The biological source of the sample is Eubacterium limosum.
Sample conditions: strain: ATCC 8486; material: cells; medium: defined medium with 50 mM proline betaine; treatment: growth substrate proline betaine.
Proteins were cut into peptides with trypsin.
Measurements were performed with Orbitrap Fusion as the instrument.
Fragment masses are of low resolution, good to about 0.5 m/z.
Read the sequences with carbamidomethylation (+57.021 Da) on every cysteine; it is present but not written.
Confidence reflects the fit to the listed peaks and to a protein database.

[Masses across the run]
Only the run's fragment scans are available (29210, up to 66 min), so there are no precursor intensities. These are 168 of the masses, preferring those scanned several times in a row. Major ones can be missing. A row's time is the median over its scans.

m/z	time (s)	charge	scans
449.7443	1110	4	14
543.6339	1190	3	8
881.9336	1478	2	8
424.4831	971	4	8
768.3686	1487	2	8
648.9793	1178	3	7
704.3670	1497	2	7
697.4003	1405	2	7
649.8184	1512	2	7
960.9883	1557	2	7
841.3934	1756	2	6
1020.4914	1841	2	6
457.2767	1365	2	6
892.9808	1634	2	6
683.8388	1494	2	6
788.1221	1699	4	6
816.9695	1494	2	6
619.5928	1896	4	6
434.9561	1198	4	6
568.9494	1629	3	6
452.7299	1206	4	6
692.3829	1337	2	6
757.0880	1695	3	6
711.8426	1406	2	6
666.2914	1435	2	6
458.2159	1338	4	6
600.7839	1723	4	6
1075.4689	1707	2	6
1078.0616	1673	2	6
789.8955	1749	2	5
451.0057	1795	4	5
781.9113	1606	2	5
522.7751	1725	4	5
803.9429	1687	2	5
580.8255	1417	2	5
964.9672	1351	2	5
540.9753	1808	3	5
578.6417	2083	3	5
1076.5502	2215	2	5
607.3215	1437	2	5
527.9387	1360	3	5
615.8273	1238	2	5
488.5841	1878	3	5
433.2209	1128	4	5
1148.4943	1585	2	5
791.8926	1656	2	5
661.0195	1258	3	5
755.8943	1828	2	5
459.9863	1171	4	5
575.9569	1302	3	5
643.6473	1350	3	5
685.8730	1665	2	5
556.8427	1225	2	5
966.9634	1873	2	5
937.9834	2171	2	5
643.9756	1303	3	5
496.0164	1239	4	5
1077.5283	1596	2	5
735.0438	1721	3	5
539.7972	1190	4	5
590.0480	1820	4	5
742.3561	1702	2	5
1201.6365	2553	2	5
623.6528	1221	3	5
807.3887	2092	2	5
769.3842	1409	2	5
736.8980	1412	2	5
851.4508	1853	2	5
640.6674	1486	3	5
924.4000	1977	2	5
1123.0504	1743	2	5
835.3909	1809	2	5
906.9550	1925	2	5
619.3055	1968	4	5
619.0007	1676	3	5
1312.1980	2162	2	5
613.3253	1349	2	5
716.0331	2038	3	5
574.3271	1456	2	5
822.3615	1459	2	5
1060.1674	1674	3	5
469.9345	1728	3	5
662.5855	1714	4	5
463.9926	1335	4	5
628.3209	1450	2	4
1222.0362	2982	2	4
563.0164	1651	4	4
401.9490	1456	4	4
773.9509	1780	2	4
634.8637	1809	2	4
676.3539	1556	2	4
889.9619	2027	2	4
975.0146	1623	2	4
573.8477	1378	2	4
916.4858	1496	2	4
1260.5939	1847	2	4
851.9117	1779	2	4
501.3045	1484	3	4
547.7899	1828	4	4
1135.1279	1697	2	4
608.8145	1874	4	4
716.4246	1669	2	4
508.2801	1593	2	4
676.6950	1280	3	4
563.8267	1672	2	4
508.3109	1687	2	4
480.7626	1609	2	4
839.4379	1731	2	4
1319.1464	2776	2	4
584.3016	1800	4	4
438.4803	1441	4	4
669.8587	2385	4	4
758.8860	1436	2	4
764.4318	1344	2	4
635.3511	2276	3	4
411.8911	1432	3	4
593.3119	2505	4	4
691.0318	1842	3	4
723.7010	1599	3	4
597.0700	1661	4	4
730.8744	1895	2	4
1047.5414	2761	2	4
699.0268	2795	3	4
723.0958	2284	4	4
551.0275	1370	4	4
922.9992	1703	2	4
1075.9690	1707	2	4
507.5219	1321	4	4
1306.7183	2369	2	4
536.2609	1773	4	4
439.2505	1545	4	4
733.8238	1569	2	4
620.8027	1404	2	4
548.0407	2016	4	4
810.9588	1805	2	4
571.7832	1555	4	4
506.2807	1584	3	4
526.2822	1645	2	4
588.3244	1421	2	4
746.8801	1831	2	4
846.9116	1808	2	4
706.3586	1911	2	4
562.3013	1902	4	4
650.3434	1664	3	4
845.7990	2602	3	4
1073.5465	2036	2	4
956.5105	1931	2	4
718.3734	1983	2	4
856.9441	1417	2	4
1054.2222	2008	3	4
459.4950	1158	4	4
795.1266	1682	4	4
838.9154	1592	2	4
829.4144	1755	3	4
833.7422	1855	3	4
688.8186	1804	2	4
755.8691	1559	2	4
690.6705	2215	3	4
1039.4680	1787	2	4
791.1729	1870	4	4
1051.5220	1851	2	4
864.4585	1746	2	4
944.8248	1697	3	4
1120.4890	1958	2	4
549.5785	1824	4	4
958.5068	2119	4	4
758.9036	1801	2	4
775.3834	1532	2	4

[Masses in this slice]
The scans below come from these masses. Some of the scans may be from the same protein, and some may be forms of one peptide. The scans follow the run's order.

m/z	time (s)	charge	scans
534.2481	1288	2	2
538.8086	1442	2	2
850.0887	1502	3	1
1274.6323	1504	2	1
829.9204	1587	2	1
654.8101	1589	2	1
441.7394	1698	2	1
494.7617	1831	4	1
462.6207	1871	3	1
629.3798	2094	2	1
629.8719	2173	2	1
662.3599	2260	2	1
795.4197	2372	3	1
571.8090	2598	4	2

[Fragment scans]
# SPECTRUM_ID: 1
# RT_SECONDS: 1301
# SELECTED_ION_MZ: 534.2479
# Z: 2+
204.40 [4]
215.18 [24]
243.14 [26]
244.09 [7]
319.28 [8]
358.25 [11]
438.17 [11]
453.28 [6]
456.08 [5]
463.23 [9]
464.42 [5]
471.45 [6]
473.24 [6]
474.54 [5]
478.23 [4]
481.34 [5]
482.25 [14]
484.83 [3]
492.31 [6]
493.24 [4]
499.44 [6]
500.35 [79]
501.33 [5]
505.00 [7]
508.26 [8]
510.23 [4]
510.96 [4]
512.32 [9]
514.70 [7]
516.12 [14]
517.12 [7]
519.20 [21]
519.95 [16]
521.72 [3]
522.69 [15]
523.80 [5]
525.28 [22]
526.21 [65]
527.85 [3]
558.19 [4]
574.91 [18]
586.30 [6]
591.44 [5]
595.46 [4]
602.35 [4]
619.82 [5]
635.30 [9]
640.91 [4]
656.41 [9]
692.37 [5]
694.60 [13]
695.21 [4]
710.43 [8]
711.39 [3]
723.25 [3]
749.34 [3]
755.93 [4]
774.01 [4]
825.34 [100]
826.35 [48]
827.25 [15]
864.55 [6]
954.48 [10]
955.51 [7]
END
Best hit: IEDDIYN(deam)GK, 99%
Source protein: GntR family transcriptional regulator (PTZ04_11745, A0ABT5UPQ2)
Peak assignments: y3 = 319.28, y4 = 482.25, y5 = 595.46, y6 = 710.43, y7 = 825.34, y8 = 954.48, b2 = 243.14, b3 = 358.25, b4 = 473.24, b5 = 586.30, b6 = 749.34, b7 = 864.55, y6-18 = 692.37, a2 = 215.18, prec-18(2+) = 525.28, prec-17(2+) = 526.21, y6 M+1 = 711.39, y7 M+1 = 826.35, y8 M+1 = 955.51

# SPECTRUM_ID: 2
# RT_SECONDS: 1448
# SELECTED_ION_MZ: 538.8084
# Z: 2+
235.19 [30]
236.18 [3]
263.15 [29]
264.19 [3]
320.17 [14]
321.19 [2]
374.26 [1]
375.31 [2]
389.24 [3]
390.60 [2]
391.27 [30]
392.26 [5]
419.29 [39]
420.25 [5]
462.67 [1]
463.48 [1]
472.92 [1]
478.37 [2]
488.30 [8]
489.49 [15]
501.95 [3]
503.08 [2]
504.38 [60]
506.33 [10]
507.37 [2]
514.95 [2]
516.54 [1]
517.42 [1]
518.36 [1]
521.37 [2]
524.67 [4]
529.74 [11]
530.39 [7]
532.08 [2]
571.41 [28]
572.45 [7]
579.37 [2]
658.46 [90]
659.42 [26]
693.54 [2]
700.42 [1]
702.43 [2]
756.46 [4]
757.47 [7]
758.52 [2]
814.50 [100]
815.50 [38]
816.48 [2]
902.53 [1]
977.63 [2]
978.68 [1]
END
Best hit: VYGVSPVTVR, 99%
Source protein: GntR family transcriptional regulator (PTZ04_11745, A0ABT5UPQ2)
Peak assignments: y3 = 375.31, y5 = 571.41, y6 = 658.46, y7 = 757.47, y8 = 814.50, y9 = 977.63, y9(2+) = 489.49, b2 = 263.15, b3 = 320.17, b4 = 419.29, b5 = 506.33, b7 = 702.43, b9 = 902.53, b5-18 = 488.30, a2 = 235.19, a4 = 391.27, a5 = 478.37, prec-18(2+) = 529.74, b4 M+1 = 420.25, b5 M+1 = 507.37, y5 M+1 = 572.45, y6 M+1 = 659.42, y7 M+1 = 758.52, y8 M+1 = 815.50, y9 M+1 = 978.68

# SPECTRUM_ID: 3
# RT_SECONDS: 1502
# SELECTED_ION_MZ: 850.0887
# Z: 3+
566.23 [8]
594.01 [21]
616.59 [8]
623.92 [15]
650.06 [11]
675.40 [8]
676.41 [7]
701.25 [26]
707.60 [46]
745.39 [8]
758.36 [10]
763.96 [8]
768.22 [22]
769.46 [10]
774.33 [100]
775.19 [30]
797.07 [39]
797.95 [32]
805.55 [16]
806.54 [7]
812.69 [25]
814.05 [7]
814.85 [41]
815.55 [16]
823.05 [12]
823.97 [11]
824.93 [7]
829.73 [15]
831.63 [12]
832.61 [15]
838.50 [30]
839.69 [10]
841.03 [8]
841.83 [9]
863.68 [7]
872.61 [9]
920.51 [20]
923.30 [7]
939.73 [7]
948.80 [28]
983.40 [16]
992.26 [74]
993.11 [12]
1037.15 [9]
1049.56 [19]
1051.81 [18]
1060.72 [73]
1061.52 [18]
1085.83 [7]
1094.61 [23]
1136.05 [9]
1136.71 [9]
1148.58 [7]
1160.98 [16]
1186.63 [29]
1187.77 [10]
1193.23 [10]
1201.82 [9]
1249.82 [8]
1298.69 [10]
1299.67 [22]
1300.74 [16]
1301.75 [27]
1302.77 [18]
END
Best hit: IDSIHSSITGHTLHEDLSEDTIK, 99%
Source protein: GntR family transcriptional regulator (PTZ04_11745, A0ABT5UPQ2)
Peak assignments: y7 = 805.55, y8 = 920.51, y9 = 1049.56, y10 = 1186.63, y10(2+) = 594.01, y11 = 1299.67, y12(2+) = 701.25, y17(2+) = 948.80, y18(2+) = 992.26, y19(2+) = 1060.72, y19(3+) = 707.60, y20(3+) = 745.39, y21(2+) = 1160.98, y21(3+) = 774.33, y22(3+) = 812.69, b11 = 1148.58, b12 = 1249.82, b15(2+) = 814.85, b16(2+) = 872.61, b19(2+) = 1037.15, b20(2+) = 1094.61, b22(2+) = 1201.82, y6-17 = 675.40, y17-18(2+) = 939.73, b12-18(2+) = 616.59, b16-18(2+) = 863.68, b20-18(2+) = 1085.83, y7 M+1 = 806.54, y10 M+1 = 1187.77, y11 M+1 = 1300.74

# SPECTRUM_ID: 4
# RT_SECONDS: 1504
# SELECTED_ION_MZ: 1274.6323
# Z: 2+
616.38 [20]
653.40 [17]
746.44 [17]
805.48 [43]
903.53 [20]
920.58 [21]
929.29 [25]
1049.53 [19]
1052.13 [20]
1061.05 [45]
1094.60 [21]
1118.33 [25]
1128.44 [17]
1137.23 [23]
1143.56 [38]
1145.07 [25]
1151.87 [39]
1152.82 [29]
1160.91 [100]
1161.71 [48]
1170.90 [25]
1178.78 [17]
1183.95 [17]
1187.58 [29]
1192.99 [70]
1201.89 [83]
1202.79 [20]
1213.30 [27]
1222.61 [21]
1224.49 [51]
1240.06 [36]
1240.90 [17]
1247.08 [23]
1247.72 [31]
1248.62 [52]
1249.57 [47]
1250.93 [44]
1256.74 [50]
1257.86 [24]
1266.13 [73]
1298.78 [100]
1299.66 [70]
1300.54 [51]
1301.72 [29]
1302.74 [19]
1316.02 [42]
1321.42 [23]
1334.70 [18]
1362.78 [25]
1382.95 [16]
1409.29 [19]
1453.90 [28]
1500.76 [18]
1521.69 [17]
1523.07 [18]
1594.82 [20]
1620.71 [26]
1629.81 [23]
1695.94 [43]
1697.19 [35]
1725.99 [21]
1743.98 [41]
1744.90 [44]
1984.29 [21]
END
The same neutral mass as scan 3, at another charge and at about the same time. The peaks in common include scan 3's b20(2+), b22(2+), y7, y8, y9, y11 and y21(2+).
Best hit: IDSIHSSITGHTLHEDLSEDTIK, 99%
Source protein: GntR family transcriptional regulator (PTZ04_11745, A0ABT5UPQ2)
Peak assignments: y7 = 805.48, y8 = 920.58, y9 = 1049.53, y11 = 1299.66, y14 = 1594.82, y15 = 1695.94, y21(2+) = 1160.91, b6 = 653.40, b13 = 1362.78, b16 = 1743.98, b17(2+) = 929.29, b20(2+) = 1094.60, b21(2+) = 1145.07, b22(2+) = 1201.89, y8-17 = 903.53, b16-18 = 1725.99, y11 M+1 = 1300.54, b16 M+1 = 1744.90

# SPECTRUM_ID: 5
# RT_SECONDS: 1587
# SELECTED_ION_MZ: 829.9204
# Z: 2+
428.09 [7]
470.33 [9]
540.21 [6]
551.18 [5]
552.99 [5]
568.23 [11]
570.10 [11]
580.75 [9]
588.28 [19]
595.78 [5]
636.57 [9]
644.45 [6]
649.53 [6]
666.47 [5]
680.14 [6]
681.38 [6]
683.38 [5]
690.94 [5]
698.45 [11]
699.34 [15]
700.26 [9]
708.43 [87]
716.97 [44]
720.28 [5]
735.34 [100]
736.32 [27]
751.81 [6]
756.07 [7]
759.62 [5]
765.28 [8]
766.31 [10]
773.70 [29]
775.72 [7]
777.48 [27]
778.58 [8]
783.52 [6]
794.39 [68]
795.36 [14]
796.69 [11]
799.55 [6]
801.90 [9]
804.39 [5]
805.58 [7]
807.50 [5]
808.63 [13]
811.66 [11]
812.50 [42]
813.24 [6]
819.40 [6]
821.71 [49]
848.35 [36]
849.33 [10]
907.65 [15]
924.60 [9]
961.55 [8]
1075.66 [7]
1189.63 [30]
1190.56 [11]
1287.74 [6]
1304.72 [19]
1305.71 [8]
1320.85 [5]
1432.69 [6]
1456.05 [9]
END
Best hit: LLQDNNLIFCSHGK, 99%
Source protein: GntR family transcriptional regulator (PTZ04_11745, A0ABT5UPQ2)
Peak assignments: y4 = 428.09, y5 = 588.28, y6 = 735.34, y7 = 848.35, y8 = 961.55, y9 = 1075.66, y10 = 1189.63, y11 = 1304.72, y12 = 1432.69, y12(2+) = 716.97, y13(2+) = 773.70, b4 = 470.33, b6 = 698.45, b7 = 811.66, b8 = 924.60, y11-17 = 1287.74, b6-17 = 681.38, b7-17 = 794.39, b8-17 = 907.65, a7 = 783.52, y6 M+1 = 736.32, b7-17 M+1 = 795.36, y7 M+1 = 849.33, y10 M+1 = 1190.56, y11 M+1 = 1305.71

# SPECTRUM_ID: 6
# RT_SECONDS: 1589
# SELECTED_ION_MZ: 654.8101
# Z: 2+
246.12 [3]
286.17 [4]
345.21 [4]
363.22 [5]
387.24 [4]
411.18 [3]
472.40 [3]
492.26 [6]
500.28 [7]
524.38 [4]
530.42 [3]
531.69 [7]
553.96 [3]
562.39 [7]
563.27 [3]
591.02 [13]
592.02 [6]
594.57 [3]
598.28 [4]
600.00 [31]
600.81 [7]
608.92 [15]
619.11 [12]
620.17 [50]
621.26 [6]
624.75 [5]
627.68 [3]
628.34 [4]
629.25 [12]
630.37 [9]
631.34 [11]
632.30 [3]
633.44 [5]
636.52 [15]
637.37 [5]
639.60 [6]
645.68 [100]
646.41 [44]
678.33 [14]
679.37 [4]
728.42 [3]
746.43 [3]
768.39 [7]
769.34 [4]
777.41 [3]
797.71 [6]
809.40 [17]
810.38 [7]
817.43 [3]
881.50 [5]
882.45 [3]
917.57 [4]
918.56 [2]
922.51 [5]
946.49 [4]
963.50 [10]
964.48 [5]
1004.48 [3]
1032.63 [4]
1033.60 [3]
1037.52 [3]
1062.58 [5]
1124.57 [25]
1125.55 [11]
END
Best hit: IASDIMWESEK, 99%
Source protein: GntR family transcriptional regulator (PTZ04_11745, A0ABT5UPQ2)
Peak assignments: y3 = 363.22, y4 = 492.26, y5 = 678.33, y6 = 809.40, y7 = 922.51, y8 = 1037.52, y9 = 1124.57, y10(2+) = 598.28, b4 = 387.24, b5 = 500.28, b6 = 631.34, b7 = 817.43, b8 = 946.49, y3-18 = 345.21, prec-18(2+) = 645.68, b6 M+1 = 632.30, y5 M+1 = 679.37, y6 M+1 = 810.38, y9 M+1 = 1125.55

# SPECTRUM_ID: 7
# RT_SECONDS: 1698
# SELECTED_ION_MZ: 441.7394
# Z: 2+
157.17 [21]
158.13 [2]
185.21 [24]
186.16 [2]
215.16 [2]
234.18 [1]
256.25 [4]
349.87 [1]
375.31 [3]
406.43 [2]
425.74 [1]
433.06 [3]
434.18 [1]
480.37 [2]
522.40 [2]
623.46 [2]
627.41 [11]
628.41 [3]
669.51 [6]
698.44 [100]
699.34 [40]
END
Best hit: AIAFDAFK, 99%
Source protein: GntR family transcriptional regulator (PTZ04_11745, A0ABT5UPQ2)
Peak assignments: y4 = 480.37, y5 = 627.41, y6 = 698.44, b2 = 185.21, b3 = 256.25, a2 = 157.17, a4 = 375.31, y5 M+1 = 628.41, y6 M+1 = 699.34

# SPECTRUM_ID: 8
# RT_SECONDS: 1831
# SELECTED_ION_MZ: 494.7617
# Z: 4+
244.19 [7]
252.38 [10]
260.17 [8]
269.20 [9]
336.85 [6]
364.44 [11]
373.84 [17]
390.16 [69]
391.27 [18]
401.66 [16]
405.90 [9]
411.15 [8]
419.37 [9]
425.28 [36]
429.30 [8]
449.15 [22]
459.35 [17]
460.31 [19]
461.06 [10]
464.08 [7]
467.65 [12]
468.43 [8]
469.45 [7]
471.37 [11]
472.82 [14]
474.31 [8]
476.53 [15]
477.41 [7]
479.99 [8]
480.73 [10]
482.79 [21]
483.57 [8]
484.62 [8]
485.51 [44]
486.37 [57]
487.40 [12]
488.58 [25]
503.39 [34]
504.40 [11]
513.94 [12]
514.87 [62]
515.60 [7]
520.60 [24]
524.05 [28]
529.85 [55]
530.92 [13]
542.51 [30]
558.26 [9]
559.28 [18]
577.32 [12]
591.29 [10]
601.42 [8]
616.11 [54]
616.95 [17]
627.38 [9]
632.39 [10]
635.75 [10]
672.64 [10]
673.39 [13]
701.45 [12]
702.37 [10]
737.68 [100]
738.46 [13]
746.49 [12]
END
Best hit: HFHHLLLQGFNEISQR, 99%
Source protein: GntR family transcriptional regulator (PTZ04_11745, A0ABT5UPQ2)
Peak assignments: y3 = 390.16, y4 = 503.39, y5 = 632.39, y6 = 746.49, b4 = 559.28, b5(2+) = 336.85, b8(2+) = 513.94, b9(2+) = 542.51, b10(2+) = 616.11, b10(3+) = 411.15, b12(2+) = 737.68, b13(3+) = 529.85, y3 M+1 = 391.27, y4 M+1 = 504.40

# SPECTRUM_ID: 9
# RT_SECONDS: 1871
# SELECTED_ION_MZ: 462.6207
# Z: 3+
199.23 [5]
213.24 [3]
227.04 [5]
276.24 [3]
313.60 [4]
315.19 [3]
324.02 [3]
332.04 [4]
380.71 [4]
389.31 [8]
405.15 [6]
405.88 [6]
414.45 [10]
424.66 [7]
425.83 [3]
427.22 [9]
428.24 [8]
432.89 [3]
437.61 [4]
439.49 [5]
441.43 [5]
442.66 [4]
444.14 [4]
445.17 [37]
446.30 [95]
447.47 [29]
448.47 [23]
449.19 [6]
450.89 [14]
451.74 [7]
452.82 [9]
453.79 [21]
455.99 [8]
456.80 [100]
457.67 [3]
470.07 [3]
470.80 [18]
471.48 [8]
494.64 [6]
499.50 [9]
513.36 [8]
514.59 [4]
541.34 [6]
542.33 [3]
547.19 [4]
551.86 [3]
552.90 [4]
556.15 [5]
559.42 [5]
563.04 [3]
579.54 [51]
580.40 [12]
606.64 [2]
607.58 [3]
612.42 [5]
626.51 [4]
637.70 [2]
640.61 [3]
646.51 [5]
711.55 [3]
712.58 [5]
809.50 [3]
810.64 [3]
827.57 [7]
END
Best hit: KALSILNSLGLTR, 99%
Source protein: GntR family transcriptional regulator (PTZ04_11745, A0ABT5UPQ2)
Peak assignments: y2 = 276.24, y3 = 389.31, y4 = 446.30, y5 = 559.42, y6 = 646.51, b5 = 513.36, b6 = 626.51, b8 = 827.57, b8(2+) = 414.45, b9(2+) = 470.80, b10(2+) = 499.50, prec-18(3+) = 456.80, y4 M+1 = 447.47

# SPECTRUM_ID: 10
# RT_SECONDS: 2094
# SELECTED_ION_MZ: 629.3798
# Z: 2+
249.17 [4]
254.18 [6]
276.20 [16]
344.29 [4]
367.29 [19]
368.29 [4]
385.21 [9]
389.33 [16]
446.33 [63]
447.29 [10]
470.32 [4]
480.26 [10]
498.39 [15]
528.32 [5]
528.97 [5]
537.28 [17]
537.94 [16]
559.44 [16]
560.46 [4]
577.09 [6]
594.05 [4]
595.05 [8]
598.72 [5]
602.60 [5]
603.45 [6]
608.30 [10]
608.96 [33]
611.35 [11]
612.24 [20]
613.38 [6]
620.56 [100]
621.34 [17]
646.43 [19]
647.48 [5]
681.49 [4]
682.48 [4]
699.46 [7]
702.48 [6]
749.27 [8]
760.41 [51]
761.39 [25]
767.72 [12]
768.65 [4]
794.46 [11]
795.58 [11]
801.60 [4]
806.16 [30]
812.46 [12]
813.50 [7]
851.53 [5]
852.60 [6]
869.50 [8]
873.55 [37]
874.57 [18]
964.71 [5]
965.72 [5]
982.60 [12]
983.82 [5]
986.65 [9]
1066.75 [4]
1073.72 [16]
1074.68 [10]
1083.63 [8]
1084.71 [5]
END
Compared with scan 9, the neutral mass is about 128.10 Da lighter. The peaks in common include scan 9's y2, y3, y4, y5 and y6. Shifted by that mass: scan 9's b5 to 385.21 (b4 here), b6 to 498.39 (b5 here), b8 to 699.46 (b7 here).
Best hit: ALSILNSLGLTR, 99%
Source protein: GntR family transcriptional regulator (PTZ04_11745, A0ABT5UPQ2)
Peak assignments: y2 = 276.20, y3 = 389.33, y4 = 446.33, y5 = 559.44, y6 = 646.43, y7 = 760.41, y8 = 873.55, y9 = 986.65, y10 = 1073.72, y10(2+) = 537.28, y11(2+) = 594.05, b4 = 385.21, b5 = 498.39, b7 = 699.46, b8 = 812.46, b9 = 869.50, b10 = 982.60, b11 = 1083.63, b3-18 = 254.18, b4-18 = 367.29, b5-18 = 480.26, b7-18 = 681.49, b8-18 = 794.46, b8-17 = 795.58, b9-18 = 851.53, b9-17 = 852.60, b10-18 = 964.71, b11-17 = 1066.75, a5 = 470.32, prec-18(2+) = 620.56, y4 M+1 = 447.29, y5 M+1 = 560.46, y6 M+1 = 647.48, y7 M+1 = 761.39, b8 M+1 = 813.50, y8 M+1 = 874.57, y10 M+1 = 1074.68, b11 M+1 = 1084.71

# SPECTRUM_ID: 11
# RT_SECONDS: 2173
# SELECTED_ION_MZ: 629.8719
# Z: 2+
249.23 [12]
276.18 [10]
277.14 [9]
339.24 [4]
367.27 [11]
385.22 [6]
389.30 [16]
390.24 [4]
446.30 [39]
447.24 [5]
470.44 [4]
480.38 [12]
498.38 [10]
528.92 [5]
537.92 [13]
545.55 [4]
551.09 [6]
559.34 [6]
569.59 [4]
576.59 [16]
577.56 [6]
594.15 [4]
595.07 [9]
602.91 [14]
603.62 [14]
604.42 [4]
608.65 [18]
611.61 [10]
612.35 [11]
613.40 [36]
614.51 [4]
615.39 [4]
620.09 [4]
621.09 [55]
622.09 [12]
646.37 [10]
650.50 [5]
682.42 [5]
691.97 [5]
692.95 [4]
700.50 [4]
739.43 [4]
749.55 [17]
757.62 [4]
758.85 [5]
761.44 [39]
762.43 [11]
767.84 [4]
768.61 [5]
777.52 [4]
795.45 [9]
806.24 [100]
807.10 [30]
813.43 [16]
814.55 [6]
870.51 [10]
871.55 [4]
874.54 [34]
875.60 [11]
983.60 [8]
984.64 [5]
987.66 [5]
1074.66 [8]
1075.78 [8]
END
Relative to scan 10, this peptide measures about 0.98 Da heavier. Recurring here: that scan's b4, b5, y2, y3, y4, y5 and y6.
Best hit: ALSILN(deam)SLGLTR, 99%
Source protein: GntR family transcriptional regulator (PTZ04_11745, A0ABT5UPQ2)
Peak assignments: y2 = 276.18, y3 = 389.30, y4 = 446.30, y5 = 559.34, y6 = 646.37, y7 = 761.44, y8 = 874.54, y9 = 987.66, y10 = 1074.66, y10(2+) = 537.92, b4 = 385.22, b5 = 498.38, b6 = 613.40, b7 = 700.50, b8 = 813.43, b9 = 870.51, b10 = 983.60, b4-18 = 367.27, b5-18 = 480.38, b7-18 = 682.42, b8-18 = 795.45, a5 = 470.44, prec-18(2+) = 621.09, y3 M+1 = 390.24, y4 M+1 = 447.24, b6 M+1 = 614.51, y7 M+1 = 762.43, b8 M+1 = 814.55, b9 M+1 = 871.55, y8 M+1 = 875.60, b10 M+1 = 984.64

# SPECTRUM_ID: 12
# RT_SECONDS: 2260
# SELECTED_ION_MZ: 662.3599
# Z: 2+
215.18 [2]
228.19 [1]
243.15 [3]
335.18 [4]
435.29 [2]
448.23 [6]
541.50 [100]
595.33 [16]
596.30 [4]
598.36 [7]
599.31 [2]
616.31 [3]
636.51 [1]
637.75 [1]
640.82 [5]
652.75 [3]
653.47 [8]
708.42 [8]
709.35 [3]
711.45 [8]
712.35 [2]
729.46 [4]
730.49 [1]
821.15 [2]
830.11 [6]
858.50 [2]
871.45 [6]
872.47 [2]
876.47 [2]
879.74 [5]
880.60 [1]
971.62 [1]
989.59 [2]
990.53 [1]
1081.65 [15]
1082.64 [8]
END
Best hit: EIPLYLFICR, 99%
Source protein: GntR family transcriptional regulator (PTZ04_11745, A0ABT5UPQ2)
Peak assignments: y2 = 335.18, y3 = 448.23, y4 = 595.33, y5 = 708.42, y6 = 871.45, y8 = 1081.65, y8(2+) = 541.50, b2 = 243.15, b5 = 616.31, b6 = 729.46, b7 = 876.47, b8 = 989.59, b4-18 = 435.29, b5-18 = 598.36, b6-18 = 711.45, b7-18 = 858.50, b8-18 = 971.62, a2 = 215.18, prec-18(2+) = 653.47, y4 M+1 = 596.30, b5-18 M+1 = 599.31, y5 M+1 = 709.35, b6-18 M+1 = 712.35, b6 M+1 = 730.49, y6 M+1 = 872.47, b8 M+1 = 990.53, y8 M+1 = 1082.64

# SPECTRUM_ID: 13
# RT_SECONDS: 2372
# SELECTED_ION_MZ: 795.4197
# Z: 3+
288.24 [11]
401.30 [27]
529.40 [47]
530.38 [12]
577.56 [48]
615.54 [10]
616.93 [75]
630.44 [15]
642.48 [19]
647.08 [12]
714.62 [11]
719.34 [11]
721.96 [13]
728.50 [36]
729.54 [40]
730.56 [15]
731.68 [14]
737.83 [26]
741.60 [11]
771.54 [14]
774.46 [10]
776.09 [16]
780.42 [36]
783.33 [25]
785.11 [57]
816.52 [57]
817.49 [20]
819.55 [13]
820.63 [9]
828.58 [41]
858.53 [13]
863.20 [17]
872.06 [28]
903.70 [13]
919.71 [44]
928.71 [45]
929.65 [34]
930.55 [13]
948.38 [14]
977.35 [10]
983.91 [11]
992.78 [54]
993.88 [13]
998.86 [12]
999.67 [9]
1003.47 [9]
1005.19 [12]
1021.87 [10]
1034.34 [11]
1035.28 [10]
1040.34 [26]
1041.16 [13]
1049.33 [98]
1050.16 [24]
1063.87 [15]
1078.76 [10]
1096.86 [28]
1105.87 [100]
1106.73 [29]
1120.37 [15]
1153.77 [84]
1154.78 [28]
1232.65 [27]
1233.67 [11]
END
Best hit: SHSPEVLGQLDEYLSSLQILR, 99%
Source protein: GntR family transcriptional regulator (PTZ04_11745, A0ABT5UPQ2)
Peak assignments: y2 = 288.24, y3 = 401.30, y4 = 529.40, y5 = 642.48, y6 = 729.54, y7 = 816.52, y8 = 929.65, b12(2+) = 647.08, b13(2+) = 728.50, b14(2+) = 785.11, b15(2+) = 828.58, b16(2+) = 872.06, b17(2+) = 928.71, b18(2+) = 992.78, b19(2+) = 1049.33, b20(2+) = 1105.87, b13-18(2+) = 719.34, b14-18(2+) = 776.09, b15-18(2+) = 819.55, b17-18(2+) = 919.71, y4 M+1 = 530.38, y6 M+1 = 730.56, y7 M+1 = 817.49, y8 M+1 = 930.55

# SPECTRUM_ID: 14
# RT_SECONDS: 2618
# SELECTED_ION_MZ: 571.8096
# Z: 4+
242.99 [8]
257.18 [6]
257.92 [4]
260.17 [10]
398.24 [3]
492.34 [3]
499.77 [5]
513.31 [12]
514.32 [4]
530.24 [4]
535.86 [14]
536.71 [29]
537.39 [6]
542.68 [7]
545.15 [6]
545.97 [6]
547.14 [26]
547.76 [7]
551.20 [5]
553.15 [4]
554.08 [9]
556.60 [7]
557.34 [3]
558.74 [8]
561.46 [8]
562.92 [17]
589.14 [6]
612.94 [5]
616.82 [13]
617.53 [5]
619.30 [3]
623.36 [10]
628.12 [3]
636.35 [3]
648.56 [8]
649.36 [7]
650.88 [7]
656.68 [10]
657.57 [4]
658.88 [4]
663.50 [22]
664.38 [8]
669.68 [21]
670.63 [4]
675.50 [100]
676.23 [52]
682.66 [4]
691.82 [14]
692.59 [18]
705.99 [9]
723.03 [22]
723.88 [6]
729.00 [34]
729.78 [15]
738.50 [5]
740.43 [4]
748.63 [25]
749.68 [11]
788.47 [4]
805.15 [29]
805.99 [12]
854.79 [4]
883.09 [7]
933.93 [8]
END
Best hit: no confident match

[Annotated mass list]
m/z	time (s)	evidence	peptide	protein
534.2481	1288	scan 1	IEDDIYN(deam)GK	GntR family transcriptional regulator (A0ABT5UPQ2)
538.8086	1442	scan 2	VYGVSPVTVR	GntR family transcriptional regulator (A0ABT5UPQ2)
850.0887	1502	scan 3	IDSIHSSITGHTLHEDLSEDTIK	GntR family transcriptional regulator (A0ABT5UPQ2)
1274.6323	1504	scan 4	IDSIHSSITGHTLHEDLSEDTIK	GntR family transcriptional regulator (A0ABT5UPQ2)
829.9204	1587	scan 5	LLQDNNLIFCSHGK	GntR family transcriptional regulator (A0ABT5UPQ2)
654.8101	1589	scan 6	IASDIMWESEK	GntR family transcriptional regulator (A0ABT5UPQ2)
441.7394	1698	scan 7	AIAFDAFK	GntR family transcriptional regulator (A0ABT5UPQ2)
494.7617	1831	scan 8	HFHHLLLQGFNEISQR	GntR family transcriptional regulator (A0ABT5UPQ2)
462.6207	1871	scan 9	KALSILNSLGLTR	GntR family transcriptional regulator (A0ABT5UPQ2)
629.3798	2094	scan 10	ALSILNSLGLTR	GntR family transcriptional regulator (A0ABT5UPQ2)
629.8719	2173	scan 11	ALSILN(deam)SLGLTR	GntR family transcriptional regulator (A0ABT5UPQ2)
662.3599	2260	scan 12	EIPLYLFICR	GntR family transcriptional regulator (A0ABT5UPQ2)
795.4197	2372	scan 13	SHSPEVLGQLDEYLSSLQILR	GntR family transcriptional regulator (A0ABT5UPQ2)
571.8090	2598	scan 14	unknown	-

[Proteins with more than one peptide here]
- Scans 1, 2, 3, 4, 5, 6, 7, 8, 9, 10, 11, 12 and 13: 11 peptides of GntR family transcriptional regulator (PTZ04_11745, A0ABT5UPQ2). These scans cover residues 4-13, 15-23, 53-66, 172-194, 211-226, 260-270, 288-310, 324-344 and 349-356 of its 483 residues.